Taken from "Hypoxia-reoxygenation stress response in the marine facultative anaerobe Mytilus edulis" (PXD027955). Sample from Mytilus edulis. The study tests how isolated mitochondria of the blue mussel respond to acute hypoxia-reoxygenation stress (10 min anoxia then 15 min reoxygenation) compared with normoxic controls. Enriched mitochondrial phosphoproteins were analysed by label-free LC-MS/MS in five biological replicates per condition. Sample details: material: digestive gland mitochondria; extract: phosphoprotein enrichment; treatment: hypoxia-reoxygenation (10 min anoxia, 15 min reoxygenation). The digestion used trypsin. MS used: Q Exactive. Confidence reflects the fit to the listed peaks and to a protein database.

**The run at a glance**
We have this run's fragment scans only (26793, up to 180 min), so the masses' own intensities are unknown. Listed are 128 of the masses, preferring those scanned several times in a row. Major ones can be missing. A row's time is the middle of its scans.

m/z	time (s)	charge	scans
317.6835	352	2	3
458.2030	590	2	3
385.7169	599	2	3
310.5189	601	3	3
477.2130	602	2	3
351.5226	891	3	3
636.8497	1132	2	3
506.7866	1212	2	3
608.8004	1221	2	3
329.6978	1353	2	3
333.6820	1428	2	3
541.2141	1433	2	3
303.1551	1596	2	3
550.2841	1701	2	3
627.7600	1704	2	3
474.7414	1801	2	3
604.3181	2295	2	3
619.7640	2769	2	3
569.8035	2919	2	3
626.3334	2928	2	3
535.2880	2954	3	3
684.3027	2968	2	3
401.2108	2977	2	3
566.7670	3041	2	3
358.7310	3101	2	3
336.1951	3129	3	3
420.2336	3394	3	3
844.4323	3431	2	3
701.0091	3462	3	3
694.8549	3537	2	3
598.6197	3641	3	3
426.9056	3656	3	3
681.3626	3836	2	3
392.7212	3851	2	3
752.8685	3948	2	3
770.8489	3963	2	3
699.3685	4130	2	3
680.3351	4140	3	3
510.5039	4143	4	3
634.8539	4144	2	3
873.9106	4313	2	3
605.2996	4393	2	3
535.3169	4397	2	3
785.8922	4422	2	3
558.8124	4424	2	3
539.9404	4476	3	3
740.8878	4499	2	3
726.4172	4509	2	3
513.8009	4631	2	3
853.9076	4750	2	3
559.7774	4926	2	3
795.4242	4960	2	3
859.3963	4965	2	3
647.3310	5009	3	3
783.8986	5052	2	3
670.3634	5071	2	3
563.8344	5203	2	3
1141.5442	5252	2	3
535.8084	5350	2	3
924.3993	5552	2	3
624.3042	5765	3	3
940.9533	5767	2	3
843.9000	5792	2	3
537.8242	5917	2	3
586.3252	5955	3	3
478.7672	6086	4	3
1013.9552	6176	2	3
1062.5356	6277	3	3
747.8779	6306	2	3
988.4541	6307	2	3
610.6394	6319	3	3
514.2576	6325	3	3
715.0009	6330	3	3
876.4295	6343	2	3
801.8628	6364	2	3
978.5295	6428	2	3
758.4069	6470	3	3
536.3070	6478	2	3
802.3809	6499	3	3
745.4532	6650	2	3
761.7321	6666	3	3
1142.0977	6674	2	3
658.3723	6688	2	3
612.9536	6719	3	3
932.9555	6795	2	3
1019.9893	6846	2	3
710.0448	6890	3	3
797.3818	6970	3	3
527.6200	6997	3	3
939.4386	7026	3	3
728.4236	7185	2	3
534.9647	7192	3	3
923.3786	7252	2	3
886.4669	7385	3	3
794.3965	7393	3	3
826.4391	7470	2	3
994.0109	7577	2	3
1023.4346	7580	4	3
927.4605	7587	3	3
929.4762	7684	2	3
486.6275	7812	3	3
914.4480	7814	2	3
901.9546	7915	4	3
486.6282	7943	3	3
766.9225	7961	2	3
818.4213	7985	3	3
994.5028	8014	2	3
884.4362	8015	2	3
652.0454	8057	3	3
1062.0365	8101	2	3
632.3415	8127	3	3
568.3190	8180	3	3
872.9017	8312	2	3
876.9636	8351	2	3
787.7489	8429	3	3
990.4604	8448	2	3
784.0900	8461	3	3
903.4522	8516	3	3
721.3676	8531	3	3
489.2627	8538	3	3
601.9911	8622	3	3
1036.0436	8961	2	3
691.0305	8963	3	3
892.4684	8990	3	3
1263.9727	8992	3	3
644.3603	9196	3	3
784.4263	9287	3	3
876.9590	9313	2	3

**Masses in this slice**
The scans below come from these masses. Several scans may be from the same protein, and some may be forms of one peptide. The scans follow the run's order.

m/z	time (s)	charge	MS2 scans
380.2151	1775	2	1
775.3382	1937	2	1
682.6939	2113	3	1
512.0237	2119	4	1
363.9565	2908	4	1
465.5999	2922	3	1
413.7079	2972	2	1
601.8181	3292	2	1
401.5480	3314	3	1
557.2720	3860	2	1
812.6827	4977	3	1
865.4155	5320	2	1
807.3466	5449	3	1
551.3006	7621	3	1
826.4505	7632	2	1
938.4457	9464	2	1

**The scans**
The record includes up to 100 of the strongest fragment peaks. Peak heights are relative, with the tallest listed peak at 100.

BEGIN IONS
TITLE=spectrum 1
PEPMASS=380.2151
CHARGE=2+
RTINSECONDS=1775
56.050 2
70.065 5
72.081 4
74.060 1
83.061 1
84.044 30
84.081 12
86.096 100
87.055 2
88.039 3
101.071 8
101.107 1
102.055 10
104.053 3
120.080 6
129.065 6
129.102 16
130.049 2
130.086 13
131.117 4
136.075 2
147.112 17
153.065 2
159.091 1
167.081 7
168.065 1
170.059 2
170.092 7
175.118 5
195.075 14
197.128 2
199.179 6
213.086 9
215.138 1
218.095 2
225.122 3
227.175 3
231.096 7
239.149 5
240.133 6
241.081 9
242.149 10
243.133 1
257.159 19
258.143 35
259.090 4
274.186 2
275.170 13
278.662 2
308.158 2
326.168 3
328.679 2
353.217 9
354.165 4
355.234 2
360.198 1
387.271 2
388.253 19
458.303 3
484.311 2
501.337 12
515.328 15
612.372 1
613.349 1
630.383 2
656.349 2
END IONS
Peptide candidates:
1. EEIAAVK, high
Protein: VWFA domain-containing protein (MEDL_53771, A0A8S3U6U1)
Ions assigned: 147.112 is y(1); 388.253 is y(4); 501.337 is y(5); 630.383 is y(6); 259.090 is b(2); 129.102 is y(1)-H2O; 130.086 is y(1)-NH3; 484.311 is y(5)-NH3; 612.372 is y(6)-H2O; 613.349 is y(6)-NH3; 241.081 is b(2)-H2O; 354.165 is b(3)-H2O; 102.055 is a(1); 231.096 is a(2); 215.138 is internal EI-CO; 225.122 is internal EI-H2O; 242.149 is internal AAV; 243.133 is internal EI; 355.234 is internal IAAV; 72.081 is immonium V; 84.044 is immonium E-H2O; 84.081 is immonium K-NH3; 86.096 is immonium L/I; 101.107 is immonium K

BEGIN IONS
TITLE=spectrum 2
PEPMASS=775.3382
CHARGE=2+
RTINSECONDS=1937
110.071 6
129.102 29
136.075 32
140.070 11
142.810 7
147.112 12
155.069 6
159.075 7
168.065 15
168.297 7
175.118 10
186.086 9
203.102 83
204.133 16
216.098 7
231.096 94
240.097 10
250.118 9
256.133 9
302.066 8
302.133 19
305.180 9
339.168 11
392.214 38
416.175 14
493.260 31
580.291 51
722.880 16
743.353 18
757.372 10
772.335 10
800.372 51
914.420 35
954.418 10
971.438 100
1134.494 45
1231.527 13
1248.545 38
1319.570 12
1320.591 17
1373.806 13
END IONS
Peptide candidates:
1. TEANYGNGYSTSTGK, high
Protein: COL8A (MEDL_31704, A0A8S3SIW3)
Ions assigned: 147.112 is y(1); 204.133 is y(2); 305.180 is y(3); 392.214 is y(4); 493.260 is y(5); 580.291 is y(6); 743.353 is y(7); 800.372 is y(8); 914.420 is y(9); 971.438 is y(10); 1134.494 is y(11); 1248.545 is y(12); 1319.570 is y(13); 231.096 is b(2); 302.133 is b(3); 416.175 is b(4); 129.102 is y(1)-H2O; 954.418 is y(10)-NH3; 1231.527 is y(12)-NH3; 203.102 is a(2); 159.075 is internal TG; 186.086 is internal AN; 136.075 is immonium Y

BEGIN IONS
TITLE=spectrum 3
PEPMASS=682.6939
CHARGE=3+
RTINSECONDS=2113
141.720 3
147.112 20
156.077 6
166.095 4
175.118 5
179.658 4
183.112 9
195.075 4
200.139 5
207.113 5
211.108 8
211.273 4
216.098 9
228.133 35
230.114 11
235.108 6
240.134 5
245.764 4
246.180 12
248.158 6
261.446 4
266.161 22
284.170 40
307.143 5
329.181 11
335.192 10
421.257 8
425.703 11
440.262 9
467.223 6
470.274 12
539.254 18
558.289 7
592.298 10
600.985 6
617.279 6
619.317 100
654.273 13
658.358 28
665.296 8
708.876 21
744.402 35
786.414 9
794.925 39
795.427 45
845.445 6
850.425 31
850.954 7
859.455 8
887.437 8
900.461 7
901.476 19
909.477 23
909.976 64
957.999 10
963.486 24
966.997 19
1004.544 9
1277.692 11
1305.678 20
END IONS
Peptide candidates:
1. INTQ(deam)TATPVRPPPSDSVHK, medium
2. INTQTATPVRPPPSDSVHK picked at isotope +1, very low
A deamidated peptide is hard to tell from a heavier isotope of the unmodified one.
Protein: Peripheral plasma membrane protein CASK (MEDL_45082, A0A8S3TPR1)
Ions assigned (top candidate): 147.112 is y(1); 284.170 is y(2); 470.274 is y(4); 963.486 is y(9); 658.358 is y(12)++; 708.876 is y(13)++; 744.402 is y(14)++; 794.925 is y(15)++; 859.455 is y(16)++; 909.976 is y(17)++; 966.997 is y(18)++; 228.133 is b(2); 329.181 is b(3); 1277.692 is b(12); 266.161 is y(2)-H2O; 786.414 is y(15)-NH3++; 957.999 is y(18)-H2O++; 211.108 is b(2)-NH3; 909.477 is b(9)-H2O; 200.139 is a(2); 216.098 is internal NT; 795.427 is y(15)++ M+1

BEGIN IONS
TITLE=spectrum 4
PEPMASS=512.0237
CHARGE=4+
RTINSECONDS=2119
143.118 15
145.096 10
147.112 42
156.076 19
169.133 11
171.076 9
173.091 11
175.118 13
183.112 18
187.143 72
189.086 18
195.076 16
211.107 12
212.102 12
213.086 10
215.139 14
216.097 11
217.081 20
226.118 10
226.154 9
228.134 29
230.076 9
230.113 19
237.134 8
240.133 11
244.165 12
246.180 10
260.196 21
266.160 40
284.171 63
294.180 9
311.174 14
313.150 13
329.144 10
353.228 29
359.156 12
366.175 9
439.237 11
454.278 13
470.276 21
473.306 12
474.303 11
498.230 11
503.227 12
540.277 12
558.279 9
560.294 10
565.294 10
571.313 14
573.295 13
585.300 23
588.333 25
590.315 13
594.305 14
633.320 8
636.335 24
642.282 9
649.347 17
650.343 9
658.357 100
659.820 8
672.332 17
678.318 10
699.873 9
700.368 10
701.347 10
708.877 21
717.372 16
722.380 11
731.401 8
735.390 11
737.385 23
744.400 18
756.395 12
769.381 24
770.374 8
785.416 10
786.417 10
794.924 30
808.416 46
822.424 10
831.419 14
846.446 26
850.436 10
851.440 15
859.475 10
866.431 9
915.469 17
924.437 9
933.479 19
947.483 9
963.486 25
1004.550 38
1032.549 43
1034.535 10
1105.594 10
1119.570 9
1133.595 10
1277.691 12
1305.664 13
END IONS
Peptide candidates:
1. INTQTATPVRPPPSDSVHK, high
Protein: Peripheral plasma membrane protein CASK (MEDL_45082, A0A8S3TPR1)
Ions assigned: 147.112 is y(1); 284.171 is y(2); 470.276 is y(4); 585.300 is y(5); 672.332 is y(6); 769.381 is y(7); 866.431 is y(8); 963.486 is y(9); 1119.570 is y(10); 560.294 is y(10)++; 658.357 is y(12)++; 439.237 is y(12)+++; 708.877 is y(13)++; 744.400 is y(14)++; 794.924 is y(15)++; 228.134 is b(2); 558.279 is b(5); 266.160 is y(2)-H2O; 649.347 is y(12)-H2O++; 699.873 is y(13)-H2O++; 700.368 is y(13)-NH3++; 735.390 is y(14)-H2O++; 786.417 is y(15)-NH3++; 850.436 is y(16)-NH3++; 211.107 is b(2)-NH3; 311.174 is b(3)-H2O; 540.277 is b(5)-H2O; 722.380 is b(14)-NH3++; 353.228 is internal PVR; 454.278 is internal TPVR
Further peaks fit a co-eluting peptide: SEATAAAEFK, 2+, precursor 512.75. Ions: 217.081 is b(2); 294.180 is y(2); 565.294 is y(5); 636.335 is y(6); 737.385 is y(7); 808.416 is y(8)

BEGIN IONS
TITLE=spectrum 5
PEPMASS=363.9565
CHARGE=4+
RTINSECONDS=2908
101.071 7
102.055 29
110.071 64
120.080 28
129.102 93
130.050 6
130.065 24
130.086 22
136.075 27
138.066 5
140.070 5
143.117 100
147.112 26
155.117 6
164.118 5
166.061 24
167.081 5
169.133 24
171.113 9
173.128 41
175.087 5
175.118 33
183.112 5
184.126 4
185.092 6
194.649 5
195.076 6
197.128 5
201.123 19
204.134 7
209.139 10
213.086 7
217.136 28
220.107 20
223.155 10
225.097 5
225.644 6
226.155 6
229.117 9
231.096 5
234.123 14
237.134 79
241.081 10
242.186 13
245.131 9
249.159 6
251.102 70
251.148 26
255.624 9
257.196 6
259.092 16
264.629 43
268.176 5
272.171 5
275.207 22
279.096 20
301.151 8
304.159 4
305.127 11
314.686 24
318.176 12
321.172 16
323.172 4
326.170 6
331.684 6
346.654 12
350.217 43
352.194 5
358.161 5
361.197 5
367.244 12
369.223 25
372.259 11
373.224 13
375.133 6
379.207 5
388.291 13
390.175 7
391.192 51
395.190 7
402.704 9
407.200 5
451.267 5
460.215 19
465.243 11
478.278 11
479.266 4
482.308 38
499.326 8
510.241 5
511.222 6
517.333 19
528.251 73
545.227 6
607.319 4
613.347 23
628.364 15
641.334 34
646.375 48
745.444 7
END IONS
Peptide candidates:
1. VHLQETVEELKK, high
Protein: Peripheral plasma membrane protein CASK (MEDL_45082, A0A8S3TPR1)
Ions assigned: 147.112 is y(1); 275.207 is y(2); 388.291 is y(3); 194.649 is y(3)++; 517.333 is y(4); 646.375 is y(5); 745.444 is y(6); 373.224 is y(6)++; 237.134 is b(2); 350.217 is b(3); 478.278 is b(4); 607.319 is b(5); 304.159 is b(5)++; 129.102 is y(1)-H2O; 130.086 is y(1)-NH3; 257.196 is y(2)-H2O; 499.326 is y(4)-H2O; 628.364 is y(5)-H2O; 314.686 is y(5)-H2O++; 479.266 is y(8)-H2O++; 209.139 is a(2); 358.161 is internal VEE; 379.207 is internal HLQ; 101.071 is immonium Q; 102.055 is immonium E; 110.071 is immonium H

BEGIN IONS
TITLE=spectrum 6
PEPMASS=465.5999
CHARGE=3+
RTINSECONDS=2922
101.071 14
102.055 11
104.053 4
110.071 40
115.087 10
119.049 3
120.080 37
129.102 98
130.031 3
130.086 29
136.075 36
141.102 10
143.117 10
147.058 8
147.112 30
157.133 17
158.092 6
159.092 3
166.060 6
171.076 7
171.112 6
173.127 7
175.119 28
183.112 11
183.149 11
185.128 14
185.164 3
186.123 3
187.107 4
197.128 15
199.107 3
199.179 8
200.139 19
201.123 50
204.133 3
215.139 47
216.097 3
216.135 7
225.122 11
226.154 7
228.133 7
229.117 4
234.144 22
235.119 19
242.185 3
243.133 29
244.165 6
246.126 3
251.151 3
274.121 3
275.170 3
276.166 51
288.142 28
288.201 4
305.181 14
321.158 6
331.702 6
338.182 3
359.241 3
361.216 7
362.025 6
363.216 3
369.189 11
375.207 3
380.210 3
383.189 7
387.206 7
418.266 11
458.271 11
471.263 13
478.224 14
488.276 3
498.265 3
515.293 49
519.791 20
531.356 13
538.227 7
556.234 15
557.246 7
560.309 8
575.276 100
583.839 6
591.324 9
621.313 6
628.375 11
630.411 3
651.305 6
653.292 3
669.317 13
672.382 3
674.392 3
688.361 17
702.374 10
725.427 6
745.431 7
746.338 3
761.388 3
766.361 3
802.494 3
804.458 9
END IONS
Peptide candidates:
1. DLKPHC(pam)VLLASK, fairly high
Protein: Peripheral plasma membrane protein CASK (MEDL_45082, A0A8S3TPR1)
Ions assigned: 147.112 is y(1); 234.144 is y(2); 305.181 is y(3); 418.266 is y(4); 630.411 is y(6); 804.458 is y(7); 471.263 is y(8)++; 519.791 is y(9)++; 583.839 is y(10)++; 229.117 is b(2); 591.324 is b(5); 383.189 is b(6)++; 129.102 is y(1)-H2O; 130.086 is y(1)-NH3; 216.135 is y(2)-H2O; 201.123 is a(2); 363.216 is internal KPH; 387.206 is internal C(pam)VL; 621.313 is internal PHC(pam)VL; 110.071 is immonium H

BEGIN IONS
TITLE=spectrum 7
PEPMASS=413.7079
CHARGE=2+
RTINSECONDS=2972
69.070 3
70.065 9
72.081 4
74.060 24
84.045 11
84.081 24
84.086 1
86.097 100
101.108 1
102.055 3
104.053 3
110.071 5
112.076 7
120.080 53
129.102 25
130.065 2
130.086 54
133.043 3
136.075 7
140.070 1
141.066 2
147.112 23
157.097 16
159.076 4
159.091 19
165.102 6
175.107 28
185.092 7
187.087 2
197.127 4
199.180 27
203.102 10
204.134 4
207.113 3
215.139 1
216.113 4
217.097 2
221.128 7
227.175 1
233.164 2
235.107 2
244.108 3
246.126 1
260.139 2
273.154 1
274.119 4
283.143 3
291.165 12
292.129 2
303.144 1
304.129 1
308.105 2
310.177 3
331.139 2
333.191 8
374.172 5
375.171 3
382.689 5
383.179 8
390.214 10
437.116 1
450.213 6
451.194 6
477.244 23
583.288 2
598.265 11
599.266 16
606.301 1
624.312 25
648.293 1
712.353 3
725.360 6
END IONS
Peptide candidates:
1. TTFSGWK, high
Protein: COL8A (MEDL_31704, A0A8S3SIW3)
Ions assigned: 147.112 is y(1); 333.191 is y(2); 390.214 is y(3); 477.244 is y(4); 624.312 is y(5); 725.360 is y(6); 203.102 is b(2); 129.102 is y(1)-H2O; 130.086 is y(1)-NH3; 606.301 is y(5)-H2O; 185.092 is b(2)-H2O; 74.060 is a(1); 175.107 is a(2); 207.113 is internal FS-CO; 216.113 is internal GW-CO; 217.097 is internal FS-H2O; 235.107 is internal FS; 244.108 is internal GW; 274.119 is internal FSG-H2O; 292.129 is internal FSG; 331.139 is internal SGW; 84.081 is immonium K-NH3; 101.108 is immonium K; 120.080 is immonium F; 159.091 is immonium W

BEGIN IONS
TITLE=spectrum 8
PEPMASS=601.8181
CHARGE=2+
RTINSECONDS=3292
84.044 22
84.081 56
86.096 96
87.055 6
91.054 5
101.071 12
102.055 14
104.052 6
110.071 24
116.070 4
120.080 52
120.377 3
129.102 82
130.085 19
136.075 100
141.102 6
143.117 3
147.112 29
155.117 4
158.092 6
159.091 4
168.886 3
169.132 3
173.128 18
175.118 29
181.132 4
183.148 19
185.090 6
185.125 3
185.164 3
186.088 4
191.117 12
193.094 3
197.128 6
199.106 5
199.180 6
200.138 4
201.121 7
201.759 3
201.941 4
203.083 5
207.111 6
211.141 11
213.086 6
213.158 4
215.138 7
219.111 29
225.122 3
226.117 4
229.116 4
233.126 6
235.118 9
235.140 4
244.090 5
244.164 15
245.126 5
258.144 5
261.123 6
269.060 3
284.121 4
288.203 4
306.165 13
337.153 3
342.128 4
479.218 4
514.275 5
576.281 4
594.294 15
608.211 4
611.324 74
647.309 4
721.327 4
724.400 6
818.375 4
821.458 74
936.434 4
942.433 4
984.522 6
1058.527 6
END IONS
Peptide candidates:
1. FAYPIPHTTR, high
Protein: Peripheral plasma membrane protein CASK (MEDL_45082, A0A8S3TPR1)
Ions assigned: 175.118 is y(1); 514.275 is y(4); 611.324 is y(5); 306.165 is y(5)++; 724.400 is y(6); 821.458 is y(7); 984.522 is y(8); 219.111 is b(2); 158.092 is y(1)-NH3; 594.294 is y(5)-NH3; 191.117 is a(2); 183.148 is internal PI-CO; 211.141 is internal PI; 233.126 is internal YP-CO; 235.118 is internal PH; 261.123 is internal YP; 86.096 is immonium L/I; 110.071 is immonium H; 120.080 is immonium F; 136.075 is immonium Y

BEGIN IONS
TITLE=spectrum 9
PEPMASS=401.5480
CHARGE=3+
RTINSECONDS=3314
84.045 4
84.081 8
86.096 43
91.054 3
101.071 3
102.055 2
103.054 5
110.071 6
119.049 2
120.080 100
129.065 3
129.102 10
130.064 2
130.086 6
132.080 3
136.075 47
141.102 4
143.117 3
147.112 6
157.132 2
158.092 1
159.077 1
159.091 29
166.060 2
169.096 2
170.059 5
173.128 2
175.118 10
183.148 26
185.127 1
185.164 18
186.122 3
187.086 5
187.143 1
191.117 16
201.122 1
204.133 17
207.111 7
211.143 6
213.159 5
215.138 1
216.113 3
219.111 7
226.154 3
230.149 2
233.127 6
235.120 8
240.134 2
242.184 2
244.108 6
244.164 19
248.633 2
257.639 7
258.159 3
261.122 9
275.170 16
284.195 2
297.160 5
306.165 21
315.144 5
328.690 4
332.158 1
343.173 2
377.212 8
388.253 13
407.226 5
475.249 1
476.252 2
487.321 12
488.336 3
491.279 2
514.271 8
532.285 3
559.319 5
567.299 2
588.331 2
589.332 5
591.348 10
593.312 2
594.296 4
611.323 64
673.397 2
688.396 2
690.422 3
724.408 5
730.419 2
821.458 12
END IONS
The same neutral mass as scan 8, at another charge and at about the same time. Shared peaks include that scan's b(2), y(1), y(4), y(5), y(5)++, y(6) and y(7).
Peptide candidates:
1. FAYPIPHTTR, high
Protein: Peripheral plasma membrane protein CASK (MEDL_45082, A0A8S3TPR1)
Ions assigned: 175.118 is y(1); 377.212 is y(3); 514.271 is y(4); 257.639 is y(4)++; 611.323 is y(5); 306.165 is y(5)++; 724.408 is y(6); 821.458 is y(7); 219.111 is b(2); 158.092 is y(1)-NH3; 248.633 is y(4)-H2O++; 593.312 is y(5)-H2O; 594.296 is y(5)-NH3; 297.160 is y(5)-H2O++; 191.117 is a(2); 183.148 is internal PI-CO; 211.143 is internal PI; 233.127 is internal YP-CO; 235.120 is internal PH; 261.122 is internal YP; 332.158 is internal AYP; 86.096 is immonium L/I; 110.071 is immonium H; 120.080 is immonium F; 136.075 is immonium Y

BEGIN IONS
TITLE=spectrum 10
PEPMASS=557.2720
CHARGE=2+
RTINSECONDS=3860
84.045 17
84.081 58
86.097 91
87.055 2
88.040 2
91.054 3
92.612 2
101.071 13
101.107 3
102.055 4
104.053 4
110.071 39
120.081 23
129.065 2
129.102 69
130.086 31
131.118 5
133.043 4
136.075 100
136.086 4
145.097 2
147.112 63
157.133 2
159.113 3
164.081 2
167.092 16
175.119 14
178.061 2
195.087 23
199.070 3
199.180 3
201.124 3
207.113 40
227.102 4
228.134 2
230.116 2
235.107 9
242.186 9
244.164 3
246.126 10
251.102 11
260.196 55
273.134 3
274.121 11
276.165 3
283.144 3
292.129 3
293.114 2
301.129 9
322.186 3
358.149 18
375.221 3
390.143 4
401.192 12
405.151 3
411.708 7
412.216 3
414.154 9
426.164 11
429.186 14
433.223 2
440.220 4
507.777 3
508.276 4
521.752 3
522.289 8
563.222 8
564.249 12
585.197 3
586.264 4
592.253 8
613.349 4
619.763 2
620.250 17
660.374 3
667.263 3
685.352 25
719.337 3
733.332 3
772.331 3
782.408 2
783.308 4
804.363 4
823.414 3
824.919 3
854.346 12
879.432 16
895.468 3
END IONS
Peptide candidates:
1. AYGHYFDLK, high
Protein: Peripheral plasma membrane protein CASK (MEDL_45082, A0A8S3TPR1)
Ions assigned: 147.112 is y(1); 260.196 is y(2); 375.221 is y(3); 522.289 is y(4); 685.352 is y(5); 411.708 is y(6)++; 879.432 is y(7); 440.220 is y(7)++; 521.752 is y(8)++; 235.107 is b(2); 292.129 is b(3); 429.186 is b(4); 592.253 is b(5); 854.346 is b(7); 129.102 is y(1)-H2O; 130.086 is y(1)-NH3; 242.186 is y(2)-H2O; 274.121 is b(3)-H2O; 207.113 is a(2); 401.192 is a(4); 167.092 is internal GH-CO; 195.087 is internal GH; 273.134 is internal HY-CO; 301.129 is internal HY; 358.149 is internal YGH; 426.164 is internal YFD; 563.222 is internal HYFD; 84.081 is immonium K-NH3; 86.097 is immonium L/I; 88.040 is immonium D; 101.107 is immonium K; 110.071 is immonium H; 120.081 is immonium F; 136.075 is immonium Y

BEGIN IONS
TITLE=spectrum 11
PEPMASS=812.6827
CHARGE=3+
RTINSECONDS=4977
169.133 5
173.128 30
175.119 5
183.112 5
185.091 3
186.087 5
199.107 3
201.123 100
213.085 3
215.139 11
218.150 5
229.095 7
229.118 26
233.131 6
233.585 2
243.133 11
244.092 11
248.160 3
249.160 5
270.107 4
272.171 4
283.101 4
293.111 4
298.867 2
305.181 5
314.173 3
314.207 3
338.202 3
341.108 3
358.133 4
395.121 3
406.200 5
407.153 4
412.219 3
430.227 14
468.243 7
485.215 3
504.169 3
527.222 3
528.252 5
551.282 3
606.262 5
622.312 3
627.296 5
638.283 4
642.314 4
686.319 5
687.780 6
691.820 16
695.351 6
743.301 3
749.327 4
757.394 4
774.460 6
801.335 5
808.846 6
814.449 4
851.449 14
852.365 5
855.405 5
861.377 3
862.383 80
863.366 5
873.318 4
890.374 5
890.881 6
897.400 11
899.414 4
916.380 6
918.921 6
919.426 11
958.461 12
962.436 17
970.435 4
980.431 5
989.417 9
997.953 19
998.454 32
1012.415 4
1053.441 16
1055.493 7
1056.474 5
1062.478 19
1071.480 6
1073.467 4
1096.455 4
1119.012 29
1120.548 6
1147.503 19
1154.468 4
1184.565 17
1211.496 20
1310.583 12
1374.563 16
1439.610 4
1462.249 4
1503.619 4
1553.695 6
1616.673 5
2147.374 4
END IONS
Peptide candidates:
1. DIANNEYLEYGTHDDAM(ox)YGTK, high
Protein: Peripheral plasma membrane protein CASK (MEDL_45082, A0A8S3TPR1)
Ions assigned: 248.160 is y(2); 305.181 is y(3); 468.243 is y(4); 686.319 is y(6); 801.335 is y(7); 916.380 is y(8); 1053.441 is y(9); 527.222 is y(9)++; 1154.468 is y(10); 1211.496 is y(11); 606.262 is y(11)++; 1374.563 is y(12); 687.780 is y(12)++; 1503.619 is y(13); 1616.673 is y(14); 808.846 is y(14)++; 890.374 is y(15)++; 229.118 is b(2); 528.252 is b(5); 1062.478 is b(9); 551.282 is y(5)-CH4SO; 1147.503 is y(11)-CH4SO; 1439.610 is y(13)-CH4SO; 743.301 is y(13)-H2O++; 201.123 is a(2); 358.133 is internal NNE; 406.200 is internal EYL; 407.153 is internal NEY; 890.881 is y(15)++ M+1

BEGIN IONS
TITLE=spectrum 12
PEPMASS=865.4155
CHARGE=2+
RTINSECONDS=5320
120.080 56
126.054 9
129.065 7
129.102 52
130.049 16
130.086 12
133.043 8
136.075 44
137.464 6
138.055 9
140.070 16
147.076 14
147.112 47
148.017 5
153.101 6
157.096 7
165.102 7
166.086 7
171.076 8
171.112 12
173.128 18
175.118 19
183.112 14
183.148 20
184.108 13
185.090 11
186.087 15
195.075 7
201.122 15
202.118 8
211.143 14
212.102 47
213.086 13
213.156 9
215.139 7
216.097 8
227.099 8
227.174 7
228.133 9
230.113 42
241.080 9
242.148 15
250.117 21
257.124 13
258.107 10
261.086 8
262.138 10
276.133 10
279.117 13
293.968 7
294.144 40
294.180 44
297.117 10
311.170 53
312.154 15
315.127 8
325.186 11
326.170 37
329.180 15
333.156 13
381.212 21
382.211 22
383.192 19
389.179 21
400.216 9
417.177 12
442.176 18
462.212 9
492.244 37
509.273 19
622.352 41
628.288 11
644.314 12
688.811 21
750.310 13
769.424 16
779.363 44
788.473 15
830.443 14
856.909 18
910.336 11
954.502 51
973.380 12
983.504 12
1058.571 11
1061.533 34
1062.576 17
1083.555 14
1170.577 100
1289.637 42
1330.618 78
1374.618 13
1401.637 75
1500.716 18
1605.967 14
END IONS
Peptide candidates:
1. QTVAC(cam)SEGQFLQSFK, high
Protein: Uncharacterized protein (MEDL_11697, A0A8S3QJH0)
Ions assigned: 147.112 is y(1); 294.180 is y(2); 381.212 is y(3); 509.273 is y(4); 622.352 is y(5); 769.424 is y(6); 954.502 is y(8); 1083.555 is y(9); 1170.577 is y(10); 1330.618 is y(11); 1401.637 is y(12); 1500.716 is y(13); 230.113 is b(2); 329.180 is b(3); 400.216 is b(4); 129.102 is y(1)-H2O; 130.086 is y(1)-NH3; 492.244 is y(4)-NH3; 212.102 is b(2)-H2O; 213.086 is b(2)-NH3; 311.170 is b(3)-H2O; 312.154 is b(3)-NH3; 382.211 is b(4)-H2O; 383.192 is b(4)-NH3; 202.118 is a(2); 856.909 is precursor-NH3++; 171.112 is internal VA; 173.128 is internal TV-CO; 183.112 is internal TV-H2O; 186.087 is internal GQ; 201.122 is internal TV; 216.097 is internal QS; 242.148 is internal LQ; 276.133 is internal QF; 297.117 is internal EGQ-H2O; 315.127 is internal EGQ; 333.156 is internal GQF; 120.080 is immonium F; 133.043 is immonium C(cam)

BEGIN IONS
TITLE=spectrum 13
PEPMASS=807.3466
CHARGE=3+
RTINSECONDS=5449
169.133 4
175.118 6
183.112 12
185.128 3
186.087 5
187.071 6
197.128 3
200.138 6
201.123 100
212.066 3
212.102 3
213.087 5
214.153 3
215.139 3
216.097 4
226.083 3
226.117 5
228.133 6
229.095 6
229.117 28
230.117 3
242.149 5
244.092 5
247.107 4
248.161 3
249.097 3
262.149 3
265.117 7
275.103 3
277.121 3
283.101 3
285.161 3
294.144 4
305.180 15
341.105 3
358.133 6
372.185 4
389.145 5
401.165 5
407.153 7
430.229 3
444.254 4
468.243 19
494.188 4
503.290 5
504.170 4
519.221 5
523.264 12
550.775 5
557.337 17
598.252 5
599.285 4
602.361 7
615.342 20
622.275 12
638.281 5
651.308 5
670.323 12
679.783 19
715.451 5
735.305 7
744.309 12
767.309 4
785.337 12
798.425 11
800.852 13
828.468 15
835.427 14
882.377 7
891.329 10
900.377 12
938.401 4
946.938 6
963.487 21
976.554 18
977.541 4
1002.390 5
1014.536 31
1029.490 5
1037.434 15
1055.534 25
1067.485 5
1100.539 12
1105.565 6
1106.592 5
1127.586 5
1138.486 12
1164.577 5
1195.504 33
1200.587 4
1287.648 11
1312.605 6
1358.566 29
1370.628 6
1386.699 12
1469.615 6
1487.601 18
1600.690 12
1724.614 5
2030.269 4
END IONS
Against scan 11, the neutral mass is about 16.01 Da lighter. Shared peaks include that scan's b(2), y(2), y(3) and y(4). Shifted by that mass, divided by the ion's charge: scan 11's y(6) to 670.323, y(7) to 785.337, y(8) to 900.377, y(9) to 1037.434, y(9)++ to 519.221.
Peptide candidates:
1. DIANNEYLEYGTHDDAMYGTK, high
Protein: Peripheral plasma membrane protein CASK (MEDL_45082, A0A8S3TPR1)
Ions assigned: 248.161 is y(2); 305.180 is y(3); 468.243 is y(4); 599.285 is y(5); 670.323 is y(6); 785.337 is y(7); 900.377 is y(8); 1037.434 is y(9); 519.221 is y(9)++; 1138.486 is y(10); 1195.504 is y(11); 598.252 is y(11)++; 1358.566 is y(12); 679.783 is y(12)++; 1487.601 is y(13); 744.309 is y(13)++; 1600.690 is y(14); 800.852 is y(14)++; 882.377 is y(15)++; 229.117 is b(2); 226.117 is y(4)-NH3++; 1469.615 is y(13)-H2O; 735.305 is y(13)-H2O++; 938.401 is y(16)-NH3++; 201.123 is a(2); 185.128 is internal IA; 186.087 is internal AN; 187.071 is internal DA; 216.097 is internal NE-CO; 226.083 is internal NE-H2O; 229.095 is internal NN; 244.092 is internal NE; 358.133 is internal NNE; 389.145 is internal NEY-H2O; 407.153 is internal NEY

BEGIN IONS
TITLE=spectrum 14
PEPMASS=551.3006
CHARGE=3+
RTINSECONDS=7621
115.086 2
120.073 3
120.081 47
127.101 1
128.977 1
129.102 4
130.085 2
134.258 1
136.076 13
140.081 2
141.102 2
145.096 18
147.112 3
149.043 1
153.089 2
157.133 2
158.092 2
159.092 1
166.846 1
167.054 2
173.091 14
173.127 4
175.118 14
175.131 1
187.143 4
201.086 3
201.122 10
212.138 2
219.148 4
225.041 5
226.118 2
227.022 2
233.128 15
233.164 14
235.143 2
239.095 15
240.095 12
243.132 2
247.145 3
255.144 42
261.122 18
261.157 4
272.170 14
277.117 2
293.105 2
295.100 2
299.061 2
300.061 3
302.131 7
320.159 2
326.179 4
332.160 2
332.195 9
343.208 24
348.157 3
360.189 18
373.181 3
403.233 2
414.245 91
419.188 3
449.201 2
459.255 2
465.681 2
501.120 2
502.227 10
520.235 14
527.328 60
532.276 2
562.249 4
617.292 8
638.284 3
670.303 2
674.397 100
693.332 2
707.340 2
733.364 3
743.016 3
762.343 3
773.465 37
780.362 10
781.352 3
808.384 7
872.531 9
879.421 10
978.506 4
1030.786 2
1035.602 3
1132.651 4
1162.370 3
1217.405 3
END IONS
Peptide candidates:
1. TAEFAPYVVFIAAPR, high
Protein: Peripheral plasma membrane protein CASK (MEDL_45082, A0A8S3TPR1)
Ions assigned: 175.118 is y(1); 272.170 is y(2); 343.208 is y(3); 414.245 is y(4); 527.328 is y(5); 674.397 is y(6); 773.465 is y(7); 872.531 is y(8); 1035.602 is y(9); 1132.651 is y(10); 173.091 is b(2); 302.131 is b(3); 449.201 is b(4); 520.235 is b(5); 617.292 is b(6); 780.362 is b(7); 879.421 is b(8); 158.092 is y(1)-NH3; 255.144 is y(2)-NH3; 326.179 is y(3)-NH3; 502.227 is b(5)-H2O; 762.343 is b(7)-H2O; 145.096 is a(2); 201.086 is internal AE; 219.148 is internal VF-CO; 233.128 is internal PY-CO; 233.164 is internal FI-CO; 247.145 is internal VF; 261.122 is internal PY; 261.157 is internal FI; 277.117 is internal EF; 332.160 is internal APY; 332.195 is internal FIA; 348.157 is internal AEF; 360.189 is internal PYV; 403.233 is internal FIAA; 419.188 is internal AEFA; 459.255 is internal PYVV; 120.081 is immonium F; 136.076 is immonium Y

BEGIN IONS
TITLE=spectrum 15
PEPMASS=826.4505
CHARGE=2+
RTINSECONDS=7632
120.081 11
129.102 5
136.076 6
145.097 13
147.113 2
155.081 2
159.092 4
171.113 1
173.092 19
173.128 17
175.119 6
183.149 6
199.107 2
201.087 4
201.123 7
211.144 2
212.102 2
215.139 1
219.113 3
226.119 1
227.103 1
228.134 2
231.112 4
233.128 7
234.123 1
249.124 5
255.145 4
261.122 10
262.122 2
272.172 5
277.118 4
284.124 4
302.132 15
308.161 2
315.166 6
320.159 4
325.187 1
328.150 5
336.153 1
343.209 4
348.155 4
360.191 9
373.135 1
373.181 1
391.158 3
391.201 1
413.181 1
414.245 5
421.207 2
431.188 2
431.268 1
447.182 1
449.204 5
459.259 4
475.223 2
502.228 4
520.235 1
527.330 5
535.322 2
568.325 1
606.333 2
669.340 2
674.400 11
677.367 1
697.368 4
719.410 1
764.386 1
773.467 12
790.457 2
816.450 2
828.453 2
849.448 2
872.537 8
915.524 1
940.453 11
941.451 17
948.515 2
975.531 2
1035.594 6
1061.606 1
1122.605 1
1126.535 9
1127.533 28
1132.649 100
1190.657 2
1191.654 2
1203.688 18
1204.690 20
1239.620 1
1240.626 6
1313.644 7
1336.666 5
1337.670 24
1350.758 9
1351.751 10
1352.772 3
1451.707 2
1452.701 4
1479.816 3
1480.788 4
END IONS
Same neutral mass as scan 14, in a different charge state and at about the same time. Recurring here: that scan's y(3), y(4), y(5), y(6), y(7), y(8), y(9) and y(10).
Peptide candidates:
1. TAEFAPYVVFIAAPR, fairly high
Protein: Peripheral plasma membrane protein CASK (MEDL_45082, A0A8S3TPR1)
Ions assigned: 175.119 is y(1); 272.172 is y(2); 343.209 is y(3); 414.245 is y(4); 527.330 is y(5); 674.400 is y(6); 773.467 is y(7); 872.537 is y(8); 1035.594 is y(9); 1132.649 is y(10); 1203.688 is y(11); 1350.758 is y(12); 173.092 is b(2); 302.132 is b(3); 449.204 is b(4); 520.235 is b(5); 255.145 is y(2)-NH3; 155.081 is b(2)-H2O; 284.124 is b(3)-H2O; 431.188 is b(4)-H2O; 502.228 is b(5)-H2O; 145.097 is a(2); 421.207 is a(4); 201.087 is internal AE; 219.113 is internal FA; 233.128 is internal PY-CO; 249.124 is internal EF-CO; 261.122 is internal PY; 277.118 is internal EF; 348.155 is internal AEF; 360.191 is internal PYV; 431.268 is internal VFIA; 459.259 is internal PYVV; 606.333 is internal PYVVF; 719.410 is internal PYVVFI; 120.081 is immonium F; 136.076 is immonium Y; 1204.690 is y(11) M+1; 1351.751 is y(12) M+1
Further peaks fit a co-eluting peptide: SLNPLWNEEFVFR, 2+, precursor 825.92. Ions: 201.123 is b(2); 315.166 is b(3); 568.325 is y(4); 697.368 is y(5); 940.453 is y(7); 1126.535 is y(8); 1239.620 is y(9); 1336.666 is y(10)

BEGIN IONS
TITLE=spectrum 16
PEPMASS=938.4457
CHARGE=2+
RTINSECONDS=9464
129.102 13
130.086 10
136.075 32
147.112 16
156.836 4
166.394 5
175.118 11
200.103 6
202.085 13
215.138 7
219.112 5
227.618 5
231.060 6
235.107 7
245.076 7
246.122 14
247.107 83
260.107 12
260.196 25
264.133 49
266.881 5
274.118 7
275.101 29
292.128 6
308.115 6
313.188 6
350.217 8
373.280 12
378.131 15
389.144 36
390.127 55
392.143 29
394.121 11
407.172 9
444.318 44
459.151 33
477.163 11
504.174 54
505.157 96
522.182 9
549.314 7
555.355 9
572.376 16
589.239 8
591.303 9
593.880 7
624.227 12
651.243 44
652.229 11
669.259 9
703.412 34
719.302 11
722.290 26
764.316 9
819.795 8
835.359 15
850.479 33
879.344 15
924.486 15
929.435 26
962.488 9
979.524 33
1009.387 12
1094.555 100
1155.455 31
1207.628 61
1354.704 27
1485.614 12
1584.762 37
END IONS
Peptide candidates: no peptide assigned

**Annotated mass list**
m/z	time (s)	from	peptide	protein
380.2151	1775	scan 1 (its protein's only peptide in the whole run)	EEIAAVK	VWFA domain-containing protein (A0A8S3U6U1) (rests on one peptide)
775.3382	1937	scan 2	TEANYGNGYSTSTGK	COL8A (A0A8S3SIW3)
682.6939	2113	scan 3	INTQ(deam)TATPVRPPPSDSVHK (uncertain)	Peripheral plasma membrane protein CASK (A0A8S3TPR1)
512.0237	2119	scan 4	INTQTATPVRPPPSDSVHK	Peripheral plasma membrane protein CASK (A0A8S3TPR1)
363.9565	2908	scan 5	VHLQETVEELKK	Peripheral plasma membrane protein CASK (A0A8S3TPR1)
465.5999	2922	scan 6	DLKPHC(pam)VLLASK	Peripheral plasma membrane protein CASK (A0A8S3TPR1)
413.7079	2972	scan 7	TTFSGWK	COL8A (A0A8S3SIW3)
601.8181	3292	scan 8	FAYPIPHTTR	Peripheral plasma membrane protein CASK (A0A8S3TPR1)
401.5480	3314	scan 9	FAYPIPHTTR	Peripheral plasma membrane protein CASK (A0A8S3TPR1)
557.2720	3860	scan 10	AYGHYFDLK	Peripheral plasma membrane protein CASK (A0A8S3TPR1)
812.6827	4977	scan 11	DIANNEYLEYGTHDDAM(ox)YGTK	Peripheral plasma membrane protein CASK (A0A8S3TPR1)
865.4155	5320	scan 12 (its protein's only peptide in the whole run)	QTVAC(cam)SEGQFLQSFK	Uncharacterized protein (A0A8S3QJH0) (rests on one peptide)
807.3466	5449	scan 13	DIANNEYLEYGTHDDAMYGTK	Peripheral plasma membrane protein CASK (A0A8S3TPR1)
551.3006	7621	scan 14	TAEFAPYVVFIAAPR	Peripheral plasma membrane protein CASK (A0A8S3TPR1)
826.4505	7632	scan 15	TAEFAPYVVFIAAPR	Peripheral plasma membrane protein CASK (A0A8S3TPR1)
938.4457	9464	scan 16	unknown	-

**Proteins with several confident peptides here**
- Scans 2 and 7: 2 peptides of COL8A (MEDL_31704, A0A8S3SIW3). These scans cover residues 110-124 and 218-224 of its 227 residues.
- Scans 3, 4, 5, 6, 8, 9, 10, 11, 13, 14 and 15: 7 peptides of Peripheral plasma membrane protein CASK (MEDL_45082, A0A8S3TPR1). These scans cover residues 189-200, 332-343, 427-445, 721-730, 753-773, 801-815 and 846-854 of its 887 residues.